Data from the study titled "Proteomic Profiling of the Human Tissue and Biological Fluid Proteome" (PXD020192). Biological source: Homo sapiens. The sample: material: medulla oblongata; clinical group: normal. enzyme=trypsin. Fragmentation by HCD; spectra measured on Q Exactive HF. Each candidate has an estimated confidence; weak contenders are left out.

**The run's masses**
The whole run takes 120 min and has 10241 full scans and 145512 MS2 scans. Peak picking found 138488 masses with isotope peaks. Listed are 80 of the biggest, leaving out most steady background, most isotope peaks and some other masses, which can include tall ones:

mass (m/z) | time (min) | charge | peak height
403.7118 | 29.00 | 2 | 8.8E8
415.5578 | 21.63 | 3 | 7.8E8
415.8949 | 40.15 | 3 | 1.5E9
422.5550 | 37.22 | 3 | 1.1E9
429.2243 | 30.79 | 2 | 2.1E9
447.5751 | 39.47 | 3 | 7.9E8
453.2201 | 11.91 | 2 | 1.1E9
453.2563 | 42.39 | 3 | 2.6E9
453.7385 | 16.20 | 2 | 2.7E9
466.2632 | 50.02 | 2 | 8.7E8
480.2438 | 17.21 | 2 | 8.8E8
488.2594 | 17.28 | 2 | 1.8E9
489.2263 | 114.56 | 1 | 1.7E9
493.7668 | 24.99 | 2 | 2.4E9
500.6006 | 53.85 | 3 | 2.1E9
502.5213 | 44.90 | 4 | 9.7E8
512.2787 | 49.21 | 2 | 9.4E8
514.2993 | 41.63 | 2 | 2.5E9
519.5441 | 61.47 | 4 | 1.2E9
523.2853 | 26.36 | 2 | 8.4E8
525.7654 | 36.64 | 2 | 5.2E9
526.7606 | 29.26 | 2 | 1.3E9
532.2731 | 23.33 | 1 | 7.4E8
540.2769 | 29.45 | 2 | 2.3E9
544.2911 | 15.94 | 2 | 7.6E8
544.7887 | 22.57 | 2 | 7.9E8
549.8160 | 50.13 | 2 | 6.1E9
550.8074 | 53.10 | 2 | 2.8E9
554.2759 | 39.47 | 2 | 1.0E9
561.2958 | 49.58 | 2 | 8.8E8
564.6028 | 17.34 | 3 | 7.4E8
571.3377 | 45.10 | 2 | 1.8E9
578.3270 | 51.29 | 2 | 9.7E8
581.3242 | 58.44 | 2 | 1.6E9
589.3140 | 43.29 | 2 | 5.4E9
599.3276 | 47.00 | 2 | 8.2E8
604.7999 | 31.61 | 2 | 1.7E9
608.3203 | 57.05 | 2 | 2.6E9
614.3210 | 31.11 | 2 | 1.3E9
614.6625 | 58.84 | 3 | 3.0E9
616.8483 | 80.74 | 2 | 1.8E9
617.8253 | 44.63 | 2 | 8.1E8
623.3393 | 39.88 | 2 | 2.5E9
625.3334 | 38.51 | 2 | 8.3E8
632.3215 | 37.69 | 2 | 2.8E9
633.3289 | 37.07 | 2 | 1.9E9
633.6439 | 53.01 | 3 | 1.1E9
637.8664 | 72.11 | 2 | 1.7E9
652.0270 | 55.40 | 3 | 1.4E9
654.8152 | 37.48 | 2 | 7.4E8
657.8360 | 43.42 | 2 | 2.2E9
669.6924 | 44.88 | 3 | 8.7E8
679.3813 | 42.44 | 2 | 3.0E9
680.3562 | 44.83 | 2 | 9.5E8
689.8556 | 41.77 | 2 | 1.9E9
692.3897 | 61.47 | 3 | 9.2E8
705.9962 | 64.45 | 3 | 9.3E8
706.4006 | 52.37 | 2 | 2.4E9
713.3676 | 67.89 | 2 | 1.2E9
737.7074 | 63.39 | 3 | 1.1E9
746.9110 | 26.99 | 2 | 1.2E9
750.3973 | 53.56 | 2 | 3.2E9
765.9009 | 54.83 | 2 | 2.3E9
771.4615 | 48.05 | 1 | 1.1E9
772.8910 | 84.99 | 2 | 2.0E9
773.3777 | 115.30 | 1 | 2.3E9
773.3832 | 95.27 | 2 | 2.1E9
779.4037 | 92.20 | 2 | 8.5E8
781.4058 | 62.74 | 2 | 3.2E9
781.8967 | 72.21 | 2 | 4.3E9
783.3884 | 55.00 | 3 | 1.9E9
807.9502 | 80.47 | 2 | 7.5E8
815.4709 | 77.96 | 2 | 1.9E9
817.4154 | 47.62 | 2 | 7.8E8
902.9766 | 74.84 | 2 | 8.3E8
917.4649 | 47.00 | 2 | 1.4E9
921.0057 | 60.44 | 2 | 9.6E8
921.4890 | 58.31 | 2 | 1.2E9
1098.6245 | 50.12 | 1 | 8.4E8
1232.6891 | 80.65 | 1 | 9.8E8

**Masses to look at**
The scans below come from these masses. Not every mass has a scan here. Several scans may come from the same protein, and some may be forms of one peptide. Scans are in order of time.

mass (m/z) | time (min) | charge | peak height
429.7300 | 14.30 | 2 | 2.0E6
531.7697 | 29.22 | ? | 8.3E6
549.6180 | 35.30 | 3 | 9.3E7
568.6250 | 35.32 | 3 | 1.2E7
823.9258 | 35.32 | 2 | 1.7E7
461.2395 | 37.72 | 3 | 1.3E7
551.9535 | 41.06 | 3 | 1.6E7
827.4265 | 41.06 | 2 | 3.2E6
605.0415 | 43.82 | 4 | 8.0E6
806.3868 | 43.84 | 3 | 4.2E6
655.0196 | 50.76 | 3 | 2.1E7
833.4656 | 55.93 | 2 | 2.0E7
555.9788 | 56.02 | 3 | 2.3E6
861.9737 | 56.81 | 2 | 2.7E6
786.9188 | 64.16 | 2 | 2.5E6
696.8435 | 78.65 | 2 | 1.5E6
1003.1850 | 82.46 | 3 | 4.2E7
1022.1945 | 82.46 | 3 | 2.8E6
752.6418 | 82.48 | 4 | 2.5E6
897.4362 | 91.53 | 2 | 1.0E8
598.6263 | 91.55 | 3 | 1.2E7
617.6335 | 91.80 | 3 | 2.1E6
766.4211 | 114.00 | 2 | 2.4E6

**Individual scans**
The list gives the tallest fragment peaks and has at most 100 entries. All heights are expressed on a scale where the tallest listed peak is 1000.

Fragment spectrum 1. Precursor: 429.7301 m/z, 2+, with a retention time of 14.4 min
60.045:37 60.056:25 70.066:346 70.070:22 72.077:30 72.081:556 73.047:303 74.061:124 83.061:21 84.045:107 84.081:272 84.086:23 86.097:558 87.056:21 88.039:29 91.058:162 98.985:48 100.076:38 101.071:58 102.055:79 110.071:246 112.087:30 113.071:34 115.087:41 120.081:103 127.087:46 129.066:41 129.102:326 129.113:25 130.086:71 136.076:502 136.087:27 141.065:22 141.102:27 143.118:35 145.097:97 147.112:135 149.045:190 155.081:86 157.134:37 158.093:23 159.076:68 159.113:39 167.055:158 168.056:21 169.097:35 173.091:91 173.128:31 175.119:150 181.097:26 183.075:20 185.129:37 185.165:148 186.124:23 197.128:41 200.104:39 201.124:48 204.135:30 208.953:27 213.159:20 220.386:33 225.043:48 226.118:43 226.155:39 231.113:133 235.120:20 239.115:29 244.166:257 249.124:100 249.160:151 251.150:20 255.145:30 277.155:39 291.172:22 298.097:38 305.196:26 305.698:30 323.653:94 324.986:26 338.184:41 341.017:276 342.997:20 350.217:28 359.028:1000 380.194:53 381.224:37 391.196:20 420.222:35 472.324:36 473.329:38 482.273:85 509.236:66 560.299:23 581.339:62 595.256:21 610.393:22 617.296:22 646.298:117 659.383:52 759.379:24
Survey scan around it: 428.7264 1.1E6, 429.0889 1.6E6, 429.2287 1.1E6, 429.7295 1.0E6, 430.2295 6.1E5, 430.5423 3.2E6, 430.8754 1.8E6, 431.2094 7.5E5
Best match: VLHC(+57.02)TTK
Match confidence: unlikely
Source protein: 2',3'-cyclic-nucleotide 3'-phosphodiesterase (CNP, P09543), if the peptide is right
Peak assignments: 147.112 -> y1, 509.236 -> y4, 646.298 -> y5, 323.653 -> y5²⁺, 759.379 -> y6, 380.194 -> y6²⁺, 213.159 -> b2, 350.217 -> b3, 129.102 -> y1-H2O, 130.086 -> y1-NH3, 185.165 -> a2, 72.081 -> imm(V), 74.061 -> imm(T), 84.081 -> imm(K-NH3), 86.097 -> imm(L/I), 110.071 -> imm(H)

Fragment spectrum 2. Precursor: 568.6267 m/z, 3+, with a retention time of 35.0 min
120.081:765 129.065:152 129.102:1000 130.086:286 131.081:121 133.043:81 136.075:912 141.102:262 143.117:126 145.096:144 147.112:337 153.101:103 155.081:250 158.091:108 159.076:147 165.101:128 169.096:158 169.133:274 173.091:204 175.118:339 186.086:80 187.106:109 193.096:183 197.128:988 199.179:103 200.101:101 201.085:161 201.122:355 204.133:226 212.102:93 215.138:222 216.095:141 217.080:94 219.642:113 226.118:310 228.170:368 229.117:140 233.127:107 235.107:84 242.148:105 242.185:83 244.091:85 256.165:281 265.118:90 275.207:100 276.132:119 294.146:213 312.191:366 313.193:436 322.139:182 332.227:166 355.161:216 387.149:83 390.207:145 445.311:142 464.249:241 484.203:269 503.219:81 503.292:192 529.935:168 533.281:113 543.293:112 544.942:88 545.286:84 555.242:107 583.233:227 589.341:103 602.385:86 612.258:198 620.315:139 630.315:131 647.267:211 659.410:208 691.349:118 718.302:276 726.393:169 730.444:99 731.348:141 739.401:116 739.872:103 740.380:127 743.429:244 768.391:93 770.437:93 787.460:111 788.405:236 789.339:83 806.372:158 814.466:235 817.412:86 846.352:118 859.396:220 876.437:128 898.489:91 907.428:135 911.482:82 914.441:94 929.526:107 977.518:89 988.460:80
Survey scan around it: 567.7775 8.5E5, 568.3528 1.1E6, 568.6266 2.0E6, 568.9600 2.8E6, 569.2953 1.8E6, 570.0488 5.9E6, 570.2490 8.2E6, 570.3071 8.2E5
Best match: no peptide assigned

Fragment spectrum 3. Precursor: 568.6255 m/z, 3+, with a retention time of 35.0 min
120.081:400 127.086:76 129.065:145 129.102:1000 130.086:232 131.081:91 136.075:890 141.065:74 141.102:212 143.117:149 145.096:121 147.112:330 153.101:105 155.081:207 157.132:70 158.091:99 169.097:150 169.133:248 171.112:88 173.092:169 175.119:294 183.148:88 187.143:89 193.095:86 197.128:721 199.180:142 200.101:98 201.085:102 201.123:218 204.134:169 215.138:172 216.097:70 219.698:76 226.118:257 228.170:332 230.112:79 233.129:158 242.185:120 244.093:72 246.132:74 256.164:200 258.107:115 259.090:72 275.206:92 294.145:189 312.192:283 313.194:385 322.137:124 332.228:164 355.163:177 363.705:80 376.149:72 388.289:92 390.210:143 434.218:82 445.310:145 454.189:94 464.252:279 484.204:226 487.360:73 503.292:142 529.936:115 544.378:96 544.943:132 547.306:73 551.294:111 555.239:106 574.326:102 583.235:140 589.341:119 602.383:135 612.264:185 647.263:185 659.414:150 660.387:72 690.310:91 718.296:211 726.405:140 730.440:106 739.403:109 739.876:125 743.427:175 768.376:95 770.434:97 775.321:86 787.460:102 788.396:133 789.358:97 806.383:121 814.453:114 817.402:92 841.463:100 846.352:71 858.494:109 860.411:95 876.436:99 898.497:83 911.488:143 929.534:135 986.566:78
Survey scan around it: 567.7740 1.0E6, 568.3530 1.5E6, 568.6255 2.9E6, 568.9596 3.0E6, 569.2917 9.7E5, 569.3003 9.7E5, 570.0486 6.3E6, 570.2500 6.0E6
Best match: (+57.02)-APGAEEYAQQDVLKK
Match confidence: possible
Not ruled out: APGAE(+57.02)EYAQQDVLKK [unlikely]; APGAEE(+57.02)YAQQDVLKK [unlikely]
These differ only in where the modification sits.
Source protein: 2',3'-cyclic-nucleotide 3'-phosphodiesterase (CNP, P09543), if the peptide is right
Peak assignments, taking the likeliest candidate: 147.112 -> y1, 275.206 -> y2, 388.289 -> y3, 487.360 -> y4, 602.383 -> y5, 730.440 -> y6, 858.494 -> y7, 929.534 -> y8, 739.876 -> y13²⁺, 788.396 -> y14²⁺, 129.065 -> b1, 226.118 -> b2, 612.264 -> b6, 775.321 -> b7, 846.352 -> b8, 129.102 -> y1-H2O, 130.086 -> y1-NH3, 841.463 -> y7-NH3, 258.107 -> internal GAE, 484.204 -> internal PGAEE, 647.263 -> internal PGAEEY, 136.075 -> imm(Y)

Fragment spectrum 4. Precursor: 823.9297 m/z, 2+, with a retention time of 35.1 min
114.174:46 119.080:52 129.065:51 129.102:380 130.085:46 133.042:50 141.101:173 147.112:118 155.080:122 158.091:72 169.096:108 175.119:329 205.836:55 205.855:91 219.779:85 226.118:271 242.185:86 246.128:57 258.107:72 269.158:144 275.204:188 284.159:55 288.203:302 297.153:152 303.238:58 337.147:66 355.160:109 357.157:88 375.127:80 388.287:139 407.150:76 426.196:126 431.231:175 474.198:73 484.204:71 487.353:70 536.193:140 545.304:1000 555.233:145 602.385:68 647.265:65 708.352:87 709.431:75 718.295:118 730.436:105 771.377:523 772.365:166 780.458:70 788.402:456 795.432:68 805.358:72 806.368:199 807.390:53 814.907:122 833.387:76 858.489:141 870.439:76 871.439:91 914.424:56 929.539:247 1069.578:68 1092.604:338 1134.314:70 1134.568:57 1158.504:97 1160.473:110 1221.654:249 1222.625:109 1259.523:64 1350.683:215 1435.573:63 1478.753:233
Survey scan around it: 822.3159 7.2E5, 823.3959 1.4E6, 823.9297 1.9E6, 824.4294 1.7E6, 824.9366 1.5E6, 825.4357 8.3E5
Best match: APGAEEYAQQDVLKK
Match confidence: probable
Source protein: 2',3'-cyclic-nucleotide 3'-phosphodiesterase (CNP, P09543)
Peak assignments: 147.112 -> y1, 275.204 -> y2, 388.287 -> y3, 487.353 -> y4, 602.385 -> y5, 730.436 -> y6, 858.489 -> y7, 929.539 -> y8, 1092.604 -> y9, 1221.654 -> y10, 1350.683 -> y11, 1478.753 -> y13, 788.402 -> y14²⁺, 169.096 -> b2, 226.118 -> b3, 297.153 -> b4, 426.196 -> b5, 555.233 -> b6, 718.295 -> b7, 1160.473 -> b11, 1259.523 -> b12, 129.102 -> y1-H2O, 130.085 -> y1-NH3, 141.101 -> a2, 269.158 -> a4, 814.907 -> precursor-H2O²⁺, 258.107 -> internal GAE, 355.160 -> internal PGAE, 484.204 -> internal PGAEE, 647.265 -> internal PGAEEY

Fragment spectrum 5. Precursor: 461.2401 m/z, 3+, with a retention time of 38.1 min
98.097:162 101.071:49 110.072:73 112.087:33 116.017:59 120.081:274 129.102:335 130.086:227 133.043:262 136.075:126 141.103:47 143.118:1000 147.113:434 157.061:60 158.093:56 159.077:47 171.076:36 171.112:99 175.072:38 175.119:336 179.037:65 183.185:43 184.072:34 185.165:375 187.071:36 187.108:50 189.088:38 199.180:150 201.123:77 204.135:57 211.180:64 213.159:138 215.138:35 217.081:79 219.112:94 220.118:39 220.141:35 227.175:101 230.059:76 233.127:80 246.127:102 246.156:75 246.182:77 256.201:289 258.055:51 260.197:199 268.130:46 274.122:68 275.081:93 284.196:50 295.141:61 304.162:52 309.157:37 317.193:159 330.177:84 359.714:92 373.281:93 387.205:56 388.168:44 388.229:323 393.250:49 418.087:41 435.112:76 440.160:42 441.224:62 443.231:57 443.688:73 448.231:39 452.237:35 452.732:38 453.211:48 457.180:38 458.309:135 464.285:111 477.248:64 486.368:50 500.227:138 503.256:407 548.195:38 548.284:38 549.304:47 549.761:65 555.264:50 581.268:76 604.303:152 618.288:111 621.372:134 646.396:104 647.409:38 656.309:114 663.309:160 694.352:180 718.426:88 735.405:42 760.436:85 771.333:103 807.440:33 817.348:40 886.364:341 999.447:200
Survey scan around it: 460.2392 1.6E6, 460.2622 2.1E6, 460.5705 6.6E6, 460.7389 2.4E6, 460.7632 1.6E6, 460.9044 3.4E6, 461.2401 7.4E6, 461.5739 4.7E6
Best match: (+57.02)-ILVLDDTNHER
Match confidence: probable
Source protein: 2',3'-cyclic-nucleotide 3'-phosphodiesterase (CNP, P09543)
Peak assignments: 175.119 -> y1, 304.162 -> y2, 441.224 -> y3, 555.264 -> y4, 656.309 -> y5, 771.333 -> y6, 886.364 -> y7, 443.688 -> y7²⁺, 999.447 -> y8, 500.227 -> y8²⁺, 549.761 -> y9²⁺, 171.112 -> b1, 284.196 -> b2, 604.303 -> b10²⁺, 158.093 -> y1-NH3, 143.118 -> a1, 256.201 -> a2, 110.072 -> imm(H), 112.087 -> imm(R-NH3)

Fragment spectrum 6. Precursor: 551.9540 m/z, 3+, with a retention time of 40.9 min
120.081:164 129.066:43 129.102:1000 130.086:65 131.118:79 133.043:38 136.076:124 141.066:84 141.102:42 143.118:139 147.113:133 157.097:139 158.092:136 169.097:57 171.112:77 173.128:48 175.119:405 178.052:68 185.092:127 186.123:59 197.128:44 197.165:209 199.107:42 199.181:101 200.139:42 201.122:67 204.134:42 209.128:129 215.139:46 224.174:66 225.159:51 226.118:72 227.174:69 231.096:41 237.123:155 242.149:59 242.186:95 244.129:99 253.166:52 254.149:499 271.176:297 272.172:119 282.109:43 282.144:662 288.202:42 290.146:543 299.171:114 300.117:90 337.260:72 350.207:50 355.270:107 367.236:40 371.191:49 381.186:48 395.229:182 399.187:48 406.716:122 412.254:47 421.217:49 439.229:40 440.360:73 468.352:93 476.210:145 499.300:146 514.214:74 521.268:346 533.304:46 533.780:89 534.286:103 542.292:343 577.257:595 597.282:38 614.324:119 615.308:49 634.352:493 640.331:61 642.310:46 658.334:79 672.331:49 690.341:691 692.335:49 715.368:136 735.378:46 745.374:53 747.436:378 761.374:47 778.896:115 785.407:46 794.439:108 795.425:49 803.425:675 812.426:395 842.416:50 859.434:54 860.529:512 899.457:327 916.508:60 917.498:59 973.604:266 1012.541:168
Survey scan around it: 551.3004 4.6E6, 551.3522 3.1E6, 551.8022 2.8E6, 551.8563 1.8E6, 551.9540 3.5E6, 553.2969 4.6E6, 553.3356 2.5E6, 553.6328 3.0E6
Best match: PSDVDKLSPTDNLPR
Match confidence: confident
Source protein: 2',3'-cyclic-nucleotide 3'-phosphodiesterase (CNP, P09543)
Peak assignments: 175.119 -> y1, 272.172 -> y2, 499.300 -> y4, 614.324 -> y5, 715.368 -> y6, 812.426 -> y7, 406.716 -> y7²⁺, 899.457 -> y8, 1012.541 -> y9, 735.378 -> y13²⁺, 778.896 -> y14²⁺, 185.092 -> b2, 300.117 -> b3, 399.187 -> b4, 514.214 -> b5, 642.310 -> b6, 842.416 -> b8, 158.092 -> y1-NH3, 282.109 -> b3-H2O, 157.097 -> a2, 371.191 -> a4

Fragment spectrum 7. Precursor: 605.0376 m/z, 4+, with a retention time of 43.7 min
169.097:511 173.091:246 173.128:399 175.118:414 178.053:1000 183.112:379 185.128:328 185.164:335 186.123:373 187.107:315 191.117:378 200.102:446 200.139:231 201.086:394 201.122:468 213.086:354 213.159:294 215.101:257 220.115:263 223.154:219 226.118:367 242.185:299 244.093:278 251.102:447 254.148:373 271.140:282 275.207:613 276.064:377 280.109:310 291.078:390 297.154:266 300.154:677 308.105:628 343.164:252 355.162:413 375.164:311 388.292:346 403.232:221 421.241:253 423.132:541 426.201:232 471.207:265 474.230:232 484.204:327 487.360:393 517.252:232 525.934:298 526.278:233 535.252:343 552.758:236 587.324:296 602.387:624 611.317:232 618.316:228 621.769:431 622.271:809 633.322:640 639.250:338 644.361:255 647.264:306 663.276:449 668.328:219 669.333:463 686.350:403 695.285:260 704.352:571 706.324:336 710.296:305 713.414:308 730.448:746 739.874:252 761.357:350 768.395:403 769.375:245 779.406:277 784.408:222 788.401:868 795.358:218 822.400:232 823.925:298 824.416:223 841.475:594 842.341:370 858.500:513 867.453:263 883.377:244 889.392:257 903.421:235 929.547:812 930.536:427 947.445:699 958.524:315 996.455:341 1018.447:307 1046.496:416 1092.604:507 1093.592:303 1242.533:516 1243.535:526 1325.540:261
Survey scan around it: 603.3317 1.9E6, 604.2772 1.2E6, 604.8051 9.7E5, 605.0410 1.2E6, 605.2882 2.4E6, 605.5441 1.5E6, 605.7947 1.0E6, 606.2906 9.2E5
Compared with scan 4, the neutral mass is about 770.28 Da heavier. Shared peaks include scan 4's y3, y4, y5, y6, y7, y8, y9 and y14²⁺.
Best match: FC(+57.02)DYGKAPGAEEYAQQDVLKK
Match confidence: probable
Source protein: 2',3'-cyclic-nucleotide 3'-phosphodiesterase (CNP, P09543)
Peak assignments: 275.207 -> y2, 388.292 -> y3, 487.360 -> y4, 602.387 -> y5, 730.448 -> y6, 858.500 -> y7, 929.547 -> y8, 1092.604 -> y9, 611.317 -> y10²⁺, 739.874 -> y13²⁺, 788.401 -> y14²⁺, 525.934 -> y14³⁺, 823.925 -> y15²⁺, 308.105 -> b2, 423.132 -> b3, 842.341 -> b7, 1325.540 -> b12, 663.276 -> b12²⁺, 713.414 -> y6-NH3, 841.475 -> y7-NH3, 421.241 -> y7-NH3²⁺, 779.406 -> y14-H2O²⁺, 280.109 -> a2, 226.118 -> internal APG, 297.154 -> internal APGA, 355.162 -> internal PGAE, 484.204 -> internal PGAEE, 647.264 -> internal PGAEEY

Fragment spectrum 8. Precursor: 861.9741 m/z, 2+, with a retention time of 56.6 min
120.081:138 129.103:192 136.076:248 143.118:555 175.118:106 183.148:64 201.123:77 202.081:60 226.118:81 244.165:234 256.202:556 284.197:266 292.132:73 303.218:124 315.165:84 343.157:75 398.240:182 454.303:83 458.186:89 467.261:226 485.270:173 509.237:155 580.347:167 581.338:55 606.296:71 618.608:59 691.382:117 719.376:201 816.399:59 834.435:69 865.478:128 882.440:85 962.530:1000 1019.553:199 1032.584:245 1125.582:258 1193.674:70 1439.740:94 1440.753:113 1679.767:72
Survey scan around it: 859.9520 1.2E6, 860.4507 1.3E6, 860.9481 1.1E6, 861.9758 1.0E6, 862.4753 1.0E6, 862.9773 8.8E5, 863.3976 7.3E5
Best match: (+57.02)-LINSLYPPGQEPIPK
Match confidence: likely
Source protein: Transgelin-3 (TAGLN3, Q9UI15), if the peptide is right
Peak assignments: 244.165 -> y2, 454.303 -> y4, 865.478 -> y8, 962.530 -> y9, 1439.740 -> y13, 284.197 -> b2, 398.240 -> b3, 485.270 -> b4, 129.103 -> y1-H2O, 467.261 -> b4-H2O, 580.347 -> b5-H2O, 143.118 -> a1, 256.202 -> a2, 201.123 -> internal SL, 202.081 -> internal NS, 315.165 -> internal INS, 509.237 -> internal PPGQE, 136.076 -> imm(Y), 1440.753 -> y13 isotope

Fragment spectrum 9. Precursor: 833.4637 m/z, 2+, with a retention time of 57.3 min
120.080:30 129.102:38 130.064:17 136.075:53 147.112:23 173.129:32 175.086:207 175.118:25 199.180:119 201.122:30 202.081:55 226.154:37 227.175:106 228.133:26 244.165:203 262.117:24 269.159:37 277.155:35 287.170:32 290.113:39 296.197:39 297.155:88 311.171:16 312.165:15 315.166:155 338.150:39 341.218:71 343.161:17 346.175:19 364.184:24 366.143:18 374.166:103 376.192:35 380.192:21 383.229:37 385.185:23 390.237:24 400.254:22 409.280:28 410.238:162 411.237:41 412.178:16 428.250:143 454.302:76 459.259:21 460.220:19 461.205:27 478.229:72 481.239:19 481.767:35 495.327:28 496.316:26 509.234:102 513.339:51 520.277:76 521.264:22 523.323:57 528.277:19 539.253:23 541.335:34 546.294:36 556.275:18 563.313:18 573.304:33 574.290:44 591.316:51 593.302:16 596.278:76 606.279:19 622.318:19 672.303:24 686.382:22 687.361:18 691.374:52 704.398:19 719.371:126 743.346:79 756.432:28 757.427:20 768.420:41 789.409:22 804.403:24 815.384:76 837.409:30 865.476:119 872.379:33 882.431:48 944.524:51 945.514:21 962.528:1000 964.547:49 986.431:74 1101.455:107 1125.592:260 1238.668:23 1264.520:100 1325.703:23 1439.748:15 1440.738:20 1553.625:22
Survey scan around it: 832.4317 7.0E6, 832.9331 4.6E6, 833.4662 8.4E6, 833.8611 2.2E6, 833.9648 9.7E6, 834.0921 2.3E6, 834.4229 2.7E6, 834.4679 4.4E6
Best match: LINSLYPPGQEPIPK
Match confidence: confident
Source protein: Transgelin-3 (TAGLN3, Q9UI15)
Peak assignments: 147.112 -> y1, 244.165 -> y2, 454.302 -> y4, 768.420 -> y7, 865.476 -> y8, 962.528 -> y9, 481.767 -> y9²⁺, 1125.592 -> y10, 1238.668 -> y11, 1325.703 -> y12, 1439.748 -> y13, 227.175 -> b2, 341.218 -> b3, 428.250 -> b4, 541.335 -> b5, 704.398 -> b6, 129.102 -> y1-H2O, 226.154 -> y2-H2O, 944.524 -> y9-H2O, 945.514 -> y9-NH3, 410.238 -> b4-H2O, 523.323 -> b5-H2O, 686.382 -> b6-H2O, 687.361 -> b6-NH3, 199.180 -> a2, 400.254 -> a4, 513.339 -> a5, 173.129 -> internal SL-CO, 201.122 -> internal SL, 202.081 -> internal NS, 228.133 -> internal IN, 277.155 -> internal LY, 297.155 -> internal INS-H2O, 315.166 -> internal INS, 346.175 -> internal SLY-H2O, 364.184 -> internal SLY, 380.192 -> internal PPGQ, 478.229 -> internal NSLY, 509.234 -> internal PPGQE, 622.318 -> internal PGQEPI, 136.075 -> imm(Y)

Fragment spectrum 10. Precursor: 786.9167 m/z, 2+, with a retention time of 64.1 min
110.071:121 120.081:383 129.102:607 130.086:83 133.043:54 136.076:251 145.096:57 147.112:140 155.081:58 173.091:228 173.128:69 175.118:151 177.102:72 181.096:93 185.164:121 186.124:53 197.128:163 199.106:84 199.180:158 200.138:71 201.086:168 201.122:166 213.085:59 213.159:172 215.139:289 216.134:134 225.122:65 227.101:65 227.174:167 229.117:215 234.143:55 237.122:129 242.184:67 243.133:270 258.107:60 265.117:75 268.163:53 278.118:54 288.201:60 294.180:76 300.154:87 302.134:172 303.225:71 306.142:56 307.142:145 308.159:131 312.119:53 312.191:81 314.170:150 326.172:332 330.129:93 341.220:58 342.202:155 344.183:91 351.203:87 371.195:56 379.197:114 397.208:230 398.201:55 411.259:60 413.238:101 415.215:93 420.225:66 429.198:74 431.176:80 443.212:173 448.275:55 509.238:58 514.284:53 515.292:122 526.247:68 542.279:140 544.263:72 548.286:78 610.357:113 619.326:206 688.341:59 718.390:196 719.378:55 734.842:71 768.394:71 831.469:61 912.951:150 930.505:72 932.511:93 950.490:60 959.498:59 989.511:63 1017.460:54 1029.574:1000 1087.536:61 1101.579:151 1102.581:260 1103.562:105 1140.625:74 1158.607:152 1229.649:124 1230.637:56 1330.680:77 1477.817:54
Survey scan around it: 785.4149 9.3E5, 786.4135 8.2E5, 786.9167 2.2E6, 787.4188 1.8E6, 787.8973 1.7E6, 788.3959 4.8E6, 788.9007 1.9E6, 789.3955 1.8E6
Best match: ELTAEPTIVAQLC(+57.02)K
Match confidence: confident
Source protein: Thiamine-triphosphatase (THTPA, Q9BU02)
Peak assignments: 147.112 -> y1, 307.142 -> y2, 420.225 -> y3, 548.286 -> y4, 619.326 -> y5, 718.390 -> y6, 831.469 -> y7, 932.511 -> y8, 1029.574 -> y9, 515.292 -> y9²⁺, 1158.607 -> y10, 1229.649 -> y11, 1330.680 -> y12, 243.133 -> b2, 344.183 -> b3, 415.215 -> b4, 544.263 -> b5, 129.102 -> y1-H2O, 130.086 -> y1-NH3, 1140.625 -> y10-H2O, 225.122 -> b2-H2O, 326.172 -> b3-H2O, 397.208 -> b4-H2O, 526.247 -> b5-H2O, 215.139 -> a2, 294.180 -> internal PTI-H2O, 302.134 -> internal TAE, 312.191 -> internal PTI, 411.259 -> internal PTIV, 610.357 -> internal PTIVAQ, 133.043 -> imm(C(cam))

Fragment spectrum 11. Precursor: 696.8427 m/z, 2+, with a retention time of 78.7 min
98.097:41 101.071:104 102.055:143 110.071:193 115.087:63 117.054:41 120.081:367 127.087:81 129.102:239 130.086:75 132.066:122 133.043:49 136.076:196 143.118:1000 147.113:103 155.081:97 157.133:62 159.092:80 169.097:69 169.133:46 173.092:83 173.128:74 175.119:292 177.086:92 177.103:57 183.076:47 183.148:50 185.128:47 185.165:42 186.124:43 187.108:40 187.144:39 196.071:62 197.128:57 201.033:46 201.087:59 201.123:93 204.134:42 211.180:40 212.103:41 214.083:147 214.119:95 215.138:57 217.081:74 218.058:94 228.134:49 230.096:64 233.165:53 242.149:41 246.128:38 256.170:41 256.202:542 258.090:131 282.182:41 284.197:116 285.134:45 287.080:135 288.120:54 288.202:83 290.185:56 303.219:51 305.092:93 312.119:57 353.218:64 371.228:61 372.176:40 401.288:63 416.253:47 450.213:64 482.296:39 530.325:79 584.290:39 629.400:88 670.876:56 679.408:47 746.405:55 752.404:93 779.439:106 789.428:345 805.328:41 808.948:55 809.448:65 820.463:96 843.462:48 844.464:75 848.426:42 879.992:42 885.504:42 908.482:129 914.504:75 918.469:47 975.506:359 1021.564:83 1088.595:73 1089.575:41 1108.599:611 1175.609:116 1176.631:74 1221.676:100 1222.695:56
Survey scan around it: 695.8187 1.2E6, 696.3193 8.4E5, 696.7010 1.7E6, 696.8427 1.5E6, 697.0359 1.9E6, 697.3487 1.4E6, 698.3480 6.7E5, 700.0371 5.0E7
Best match: GC(+57.02)SLWC(+57.02)VELIR
Match confidence: confident
Source protein: Queuosine 5'-phosphate N-glycosylase/hydrolase (QNG1, Q5T6V5)
Peak assignments: 175.119 -> y1, 288.202 -> y2, 401.288 -> y3, 530.325 -> y4, 629.400 -> y5, 789.428 -> y6, 975.506 -> y7, 1088.595 -> y8, 1175.609 -> y9, 218.058 -> b2, 305.092 -> b3, 287.080 -> b3-H2O, 102.055 -> imm(E), 133.043 -> imm(C(cam)), 159.092 -> imm(W)

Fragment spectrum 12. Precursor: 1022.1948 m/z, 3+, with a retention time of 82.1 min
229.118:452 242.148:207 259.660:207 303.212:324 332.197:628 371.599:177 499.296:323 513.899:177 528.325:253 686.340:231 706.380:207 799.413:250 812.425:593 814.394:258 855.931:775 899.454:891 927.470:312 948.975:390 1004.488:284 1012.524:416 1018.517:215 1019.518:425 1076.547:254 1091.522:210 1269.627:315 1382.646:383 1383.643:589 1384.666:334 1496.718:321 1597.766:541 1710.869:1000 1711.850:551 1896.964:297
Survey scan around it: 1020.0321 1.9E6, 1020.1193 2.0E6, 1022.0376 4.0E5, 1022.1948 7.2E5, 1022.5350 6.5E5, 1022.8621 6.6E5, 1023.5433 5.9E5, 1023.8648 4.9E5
Best match: VELSEQQLQLWPSDVDK(+57.02)LSPTDNLPR
Match confidence: unlikely
Not ruled out: VELSEQQLQLWPSDVD(+57.02)KLSPTDNLPR [unlikely]
These differ only in where the modification sits.
Source protein: 2',3'-cyclic-nucleotide 3'-phosphodiesterase (CNP, P09543), if the peptide is right
Peak assignments, taking the likeliest candidate: 499.296 -> y4, 812.425 -> y7, 899.454 -> y8, 1012.524 -> y9, 706.380 -> y12²⁺, 1710.869 -> y15, 855.931 -> y15²⁺, 1896.964 -> y16, 948.975 -> y16²⁺, 229.118 -> b2, 686.340 -> b6, 814.394 -> b7, 927.470 -> b8, 1018.517 -> b17-NH3²⁺, 242.148 -> internal QL

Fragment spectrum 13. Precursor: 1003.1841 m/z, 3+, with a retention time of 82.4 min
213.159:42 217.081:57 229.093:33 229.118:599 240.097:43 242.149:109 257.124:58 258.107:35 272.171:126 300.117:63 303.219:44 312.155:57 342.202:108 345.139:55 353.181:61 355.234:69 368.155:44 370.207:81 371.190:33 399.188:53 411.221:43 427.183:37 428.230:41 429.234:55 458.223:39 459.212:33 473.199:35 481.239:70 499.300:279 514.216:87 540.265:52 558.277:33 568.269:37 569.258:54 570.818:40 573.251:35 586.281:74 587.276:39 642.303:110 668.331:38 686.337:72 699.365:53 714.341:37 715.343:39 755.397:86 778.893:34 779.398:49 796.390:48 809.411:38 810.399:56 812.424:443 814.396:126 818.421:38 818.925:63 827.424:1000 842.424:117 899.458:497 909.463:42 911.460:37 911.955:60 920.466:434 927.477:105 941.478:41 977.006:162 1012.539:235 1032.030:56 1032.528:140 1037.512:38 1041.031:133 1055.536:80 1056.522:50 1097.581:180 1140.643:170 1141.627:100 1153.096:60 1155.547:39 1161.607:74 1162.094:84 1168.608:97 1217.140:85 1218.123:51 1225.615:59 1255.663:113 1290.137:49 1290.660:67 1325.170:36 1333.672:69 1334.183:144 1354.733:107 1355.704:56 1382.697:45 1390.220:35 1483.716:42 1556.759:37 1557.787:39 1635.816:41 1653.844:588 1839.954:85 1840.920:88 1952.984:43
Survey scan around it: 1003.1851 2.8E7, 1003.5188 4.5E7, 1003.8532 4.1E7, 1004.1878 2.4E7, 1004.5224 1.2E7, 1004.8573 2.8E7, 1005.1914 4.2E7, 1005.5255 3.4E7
Relative to scan 6, this peptide measures about 1353.69 Da heavier. Recurring here: that scan's y2, y4, y7, y8, y9 and y14²⁺.
Best match: VELSEQQLQLWPSDVDKLSPTDNLPR
Match confidence: confident
Source protein: 2',3'-cyclic-nucleotide 3'-phosphodiesterase (CNP, P09543)
Peak assignments: 272.171 -> y2, 499.300 -> y4, 812.424 -> y7, 899.458 -> y8, 1012.539 -> y9, 1140.643 -> y10, 570.818 -> y10²⁺, 1255.663 -> y11, 1354.733 -> y12, 778.893 -> y14²⁺, 827.424 -> y15²⁺, 920.466 -> y16²⁺, 1952.984 -> y17, 977.006 -> y17²⁺, 1041.031 -> y18²⁺, 1097.581 -> y19²⁺, 1161.607 -> y20²⁺, 1333.672 -> y23²⁺, 1390.220 -> y24²⁺, 229.118 -> b2, 342.202 -> b3, 429.234 -> b4, 558.277 -> b5, 686.337 -> b6, 814.396 -> b7, 927.477 -> b8, 1055.536 -> b9, 1168.608 -> b10, 818.421 -> y15-H2O²⁺, 911.460 -> y16-H2O²⁺, 911.955 -> y16-NH3²⁺, 1032.030 -> y18-H2O²⁺, 1032.528 -> y18-NH3²⁺, 1153.096 -> y20-NH3²⁺, 1325.170 -> y23-NH3²⁺, 411.221 -> b4-H2O, 540.265 -> b5-H2O, 668.331 -> b6-H2O, 796.390 -> b7-H2O, 909.463 -> b8-H2O, 1037.512 -> b9-H2O, 1635.816 -> b14-H2O, 217.081 -> internal SE, 240.097 -> internal EQ-H2O, 242.149 -> internal QL, 257.124 -> internal QQ, 258.107 -> internal EQ, 300.117 -> internal PSD, 345.139 -> internal SEQ, 355.234 -> internal LQL, 370.207 -> internal QQL, 399.188 -> internal PSDV, 428.230 -> internal QLW, 458.223 -> internal LSEQ, 459.212 -> internal ELSE, 473.199 -> internal SEQQ, 514.216 -> internal PSDVD, 779.398 -> y14²⁺ isotope, 818.925 -> y15-H2O²⁺ isotope, 1334.183 -> y23²⁺ isotope

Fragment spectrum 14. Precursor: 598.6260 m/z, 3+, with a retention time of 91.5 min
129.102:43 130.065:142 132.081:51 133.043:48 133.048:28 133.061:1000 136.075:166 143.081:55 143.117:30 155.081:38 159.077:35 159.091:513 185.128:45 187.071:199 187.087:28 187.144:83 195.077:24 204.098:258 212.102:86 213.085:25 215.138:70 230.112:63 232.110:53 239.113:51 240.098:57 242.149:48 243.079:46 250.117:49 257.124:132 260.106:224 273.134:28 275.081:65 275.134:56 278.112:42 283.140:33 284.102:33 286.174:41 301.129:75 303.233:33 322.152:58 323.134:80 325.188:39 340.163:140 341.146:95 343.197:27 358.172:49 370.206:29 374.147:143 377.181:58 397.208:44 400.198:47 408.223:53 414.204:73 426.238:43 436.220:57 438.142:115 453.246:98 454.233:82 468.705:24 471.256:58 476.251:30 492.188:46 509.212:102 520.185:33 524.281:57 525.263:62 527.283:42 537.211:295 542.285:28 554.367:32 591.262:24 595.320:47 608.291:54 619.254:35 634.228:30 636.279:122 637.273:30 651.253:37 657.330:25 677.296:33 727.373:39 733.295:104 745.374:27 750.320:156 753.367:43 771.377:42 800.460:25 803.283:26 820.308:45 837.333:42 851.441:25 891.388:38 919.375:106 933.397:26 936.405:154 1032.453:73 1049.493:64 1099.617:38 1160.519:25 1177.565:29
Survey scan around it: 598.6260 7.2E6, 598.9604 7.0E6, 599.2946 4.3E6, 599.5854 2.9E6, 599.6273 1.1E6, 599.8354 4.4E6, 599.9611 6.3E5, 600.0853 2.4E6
Best match: VC(+57.02)NYVNWIQQTIAAN
Match confidence: confident
Source protein: Trypsin (P00761, Sus scrofa), a common contaminant
Peak assignments: 133.061 -> y1, 204.098 -> y2, 275.134 -> y3, 745.374 -> y7, 260.106 -> b2, 374.147 -> b3, 537.211 -> b4, 636.279 -> b5, 750.320 -> b6, 936.405 -> b7, 1049.493 -> b8, 187.071 -> y2-NH3, 257.124 -> y3-H2O, 370.206 -> y4-H2O, 471.256 -> y5-H2O, 727.373 -> y7-H2O, 520.185 -> b4-NH3, 619.254 -> b5-NH3, 733.295 -> b6-NH3, 919.375 -> b7-NH3, 1032.453 -> b8-NH3, 1160.519 -> b9-NH3, 232.110 -> a2, 143.081 -> internal AA, 185.128 -> internal IA, 187.144 -> internal TI-CO, 212.102 -> internal QT-H2O, 215.138 -> internal TI, 230.112 -> internal QT, 242.149 -> internal IQ, 250.117 -> internal NY-CO, 273.134 -> internal NW-CO, 275.081 -> internal C(+57.02)N, 278.112 -> internal NY, 286.174 -> internal TIA, 301.129 -> internal NW, 325.188 -> internal QTI-H2O, 340.163 -> internal QQT-H2O, 343.197 -> internal QTI, 358.172 -> internal QQT, 377.181 -> internal NYV, 400.198 -> internal VNW, 438.142 -> internal C(+57.02)NY, 133.043 -> imm(C(cam)), 136.075 -> imm(Y), 159.091 -> imm(W)

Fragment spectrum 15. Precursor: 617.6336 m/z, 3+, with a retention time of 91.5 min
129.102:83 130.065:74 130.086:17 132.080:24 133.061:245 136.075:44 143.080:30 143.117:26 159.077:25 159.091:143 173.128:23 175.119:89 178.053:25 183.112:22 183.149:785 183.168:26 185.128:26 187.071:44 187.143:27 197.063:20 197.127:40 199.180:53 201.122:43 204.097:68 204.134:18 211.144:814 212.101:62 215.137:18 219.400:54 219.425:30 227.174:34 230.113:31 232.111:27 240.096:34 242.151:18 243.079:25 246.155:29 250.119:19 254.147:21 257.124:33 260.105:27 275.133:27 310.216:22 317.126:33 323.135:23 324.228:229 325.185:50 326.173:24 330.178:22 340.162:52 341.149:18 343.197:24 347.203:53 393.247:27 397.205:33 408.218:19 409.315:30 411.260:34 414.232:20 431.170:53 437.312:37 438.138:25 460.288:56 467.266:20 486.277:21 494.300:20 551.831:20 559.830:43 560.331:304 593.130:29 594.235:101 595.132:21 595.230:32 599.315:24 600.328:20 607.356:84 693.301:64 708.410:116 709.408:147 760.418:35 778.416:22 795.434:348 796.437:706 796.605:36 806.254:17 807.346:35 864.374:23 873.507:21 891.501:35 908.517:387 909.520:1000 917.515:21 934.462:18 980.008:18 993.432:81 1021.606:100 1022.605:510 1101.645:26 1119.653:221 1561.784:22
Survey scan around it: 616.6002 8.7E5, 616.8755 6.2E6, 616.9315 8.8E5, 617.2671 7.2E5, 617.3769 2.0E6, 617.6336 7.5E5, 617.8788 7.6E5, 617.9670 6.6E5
Best match: (+57.02)-VC(+57.02)NYVNWIQQTIAAN
Match confidence: possible
Source protein: Trypsin (P00761, Sus scrofa), a common contaminant, if the peptide is right
Peak assignments: 133.061 -> y1, 204.097 -> y2, 275.133 -> y3, 317.126 -> b2, 431.170 -> b3, 594.235 -> b4, 693.301 -> b5, 807.346 -> b6, 993.432 -> b7, 187.071 -> y2-NH3, 257.124 -> y3-H2O, 599.315 -> y6-H2O, 129.102 -> a1, 136.075 -> imm(Y), 159.091 -> imm(W)

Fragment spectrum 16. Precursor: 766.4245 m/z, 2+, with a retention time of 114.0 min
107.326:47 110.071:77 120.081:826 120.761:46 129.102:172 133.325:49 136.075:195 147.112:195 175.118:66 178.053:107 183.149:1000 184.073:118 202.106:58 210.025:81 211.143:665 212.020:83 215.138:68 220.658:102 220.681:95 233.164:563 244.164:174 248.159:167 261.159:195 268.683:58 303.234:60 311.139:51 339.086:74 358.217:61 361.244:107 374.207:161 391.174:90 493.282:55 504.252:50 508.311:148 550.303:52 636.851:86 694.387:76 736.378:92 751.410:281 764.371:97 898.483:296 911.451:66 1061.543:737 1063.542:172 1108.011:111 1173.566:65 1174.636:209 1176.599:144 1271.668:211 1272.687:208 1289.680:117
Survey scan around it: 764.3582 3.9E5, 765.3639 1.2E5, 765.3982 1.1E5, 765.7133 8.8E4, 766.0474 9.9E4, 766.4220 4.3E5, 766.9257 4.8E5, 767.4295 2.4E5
Best match: FLPLYFGWFLTK
Match confidence: confident
Source protein: 2',3'-cyclic-nucleotide 3'-phosphodiesterase (CNP, P09543)
Peak assignments: 147.112 -> y1, 248.159 -> y2, 361.244 -> y3, 508.311 -> y4, 694.387 -> y5, 751.410 -> y6, 898.483 -> y7, 1061.543 -> y8, 1174.636 -> y9, 1271.668 -> y10, 261.159 -> b2, 358.217 -> b3, 129.102 -> y1-H2O, 233.164 -> a2, 183.149 -> internal LP-CO, 211.143 -> internal LP, 215.138 -> internal LT, 311.139 -> internal YF, 374.207 -> internal PLY, 391.174 -> internal FGW, 764.371 -> internal PLYFGW, 120.081 -> imm(F), 136.075 -> imm(Y)

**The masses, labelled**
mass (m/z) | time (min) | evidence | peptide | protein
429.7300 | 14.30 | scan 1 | VLHC(+57.02)TTK (only a guess) | CNP, if the peptide is right
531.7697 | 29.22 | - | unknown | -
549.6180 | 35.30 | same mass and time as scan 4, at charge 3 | APGAEEYAQQDVLKK | CNP
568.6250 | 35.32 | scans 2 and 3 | (+57.02)-APGAEEYAQQDVLKK (uncertain) | CNP, if the peptide is right
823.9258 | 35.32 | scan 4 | APGAEEYAQQDVLKK | CNP
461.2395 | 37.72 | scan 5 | (+57.02)-ILVLDDTNHER | CNP
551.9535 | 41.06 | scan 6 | PSDVDKLSPTDNLPR | CNP
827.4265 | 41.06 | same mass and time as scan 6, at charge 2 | PSDVDKLSPTDNLPR | CNP
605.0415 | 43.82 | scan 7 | FC(+57.02)DYGKAPGAEEYAQQDVLKK | CNP
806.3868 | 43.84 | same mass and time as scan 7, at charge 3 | FC(+57.02)DYGKAPGAEEYAQQDVLKK | CNP
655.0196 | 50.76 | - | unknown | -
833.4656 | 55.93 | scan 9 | LINSLYPPGQEPIPK | TAGLN3
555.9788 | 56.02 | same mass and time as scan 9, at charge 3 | LINSLYPPGQEPIPK | TAGLN3
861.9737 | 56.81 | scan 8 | (+57.02)-LINSLYPPGQEPIPK (uncertain) | TAGLN3, if the peptide is right
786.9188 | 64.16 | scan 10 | ELTAEPTIVAQLC(+57.02)K | THTPA
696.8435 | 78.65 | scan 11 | GC(+57.02)SLWC(+57.02)VELIR | QNG1
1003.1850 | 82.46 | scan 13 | VELSEQQLQLWPSDVDKLSPTDNLPR | CNP
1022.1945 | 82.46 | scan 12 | VELSEQQLQLWPSDVDK(+57.02)LSPTDNLPR (only a guess) | CNP, if the peptide is right
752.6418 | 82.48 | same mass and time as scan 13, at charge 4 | VELSEQQLQLWPSDVDKLSPTDNLPR | CNP
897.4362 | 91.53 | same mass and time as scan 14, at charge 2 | VC(+57.02)NYVNWIQQTIAAN | Trypsin (P00761) of Sus scrofa, a contaminant
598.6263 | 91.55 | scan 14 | VC(+57.02)NYVNWIQQTIAAN | Trypsin (P00761) of Sus scrofa, a contaminant
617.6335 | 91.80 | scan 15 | (+57.02)-VC(+57.02)NYVNWIQQTIAAN (only a guess) | Trypsin (P00761) of Sus scrofa, a contaminant, if the peptide is right
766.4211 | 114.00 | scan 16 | FLPLYFGWFLTK | CNP

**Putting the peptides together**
- Scans 4, 5, 6, 7, 13 and 16: 6 peptides of 2',3'-cyclic-nucleotide 3'-phosphodiesterase (CNP, P09543). These scans cover residues 118-128, 185-196, 256-276 and 300-325 of its 421 residues. Scans 1, 3 and 12 may belong here too.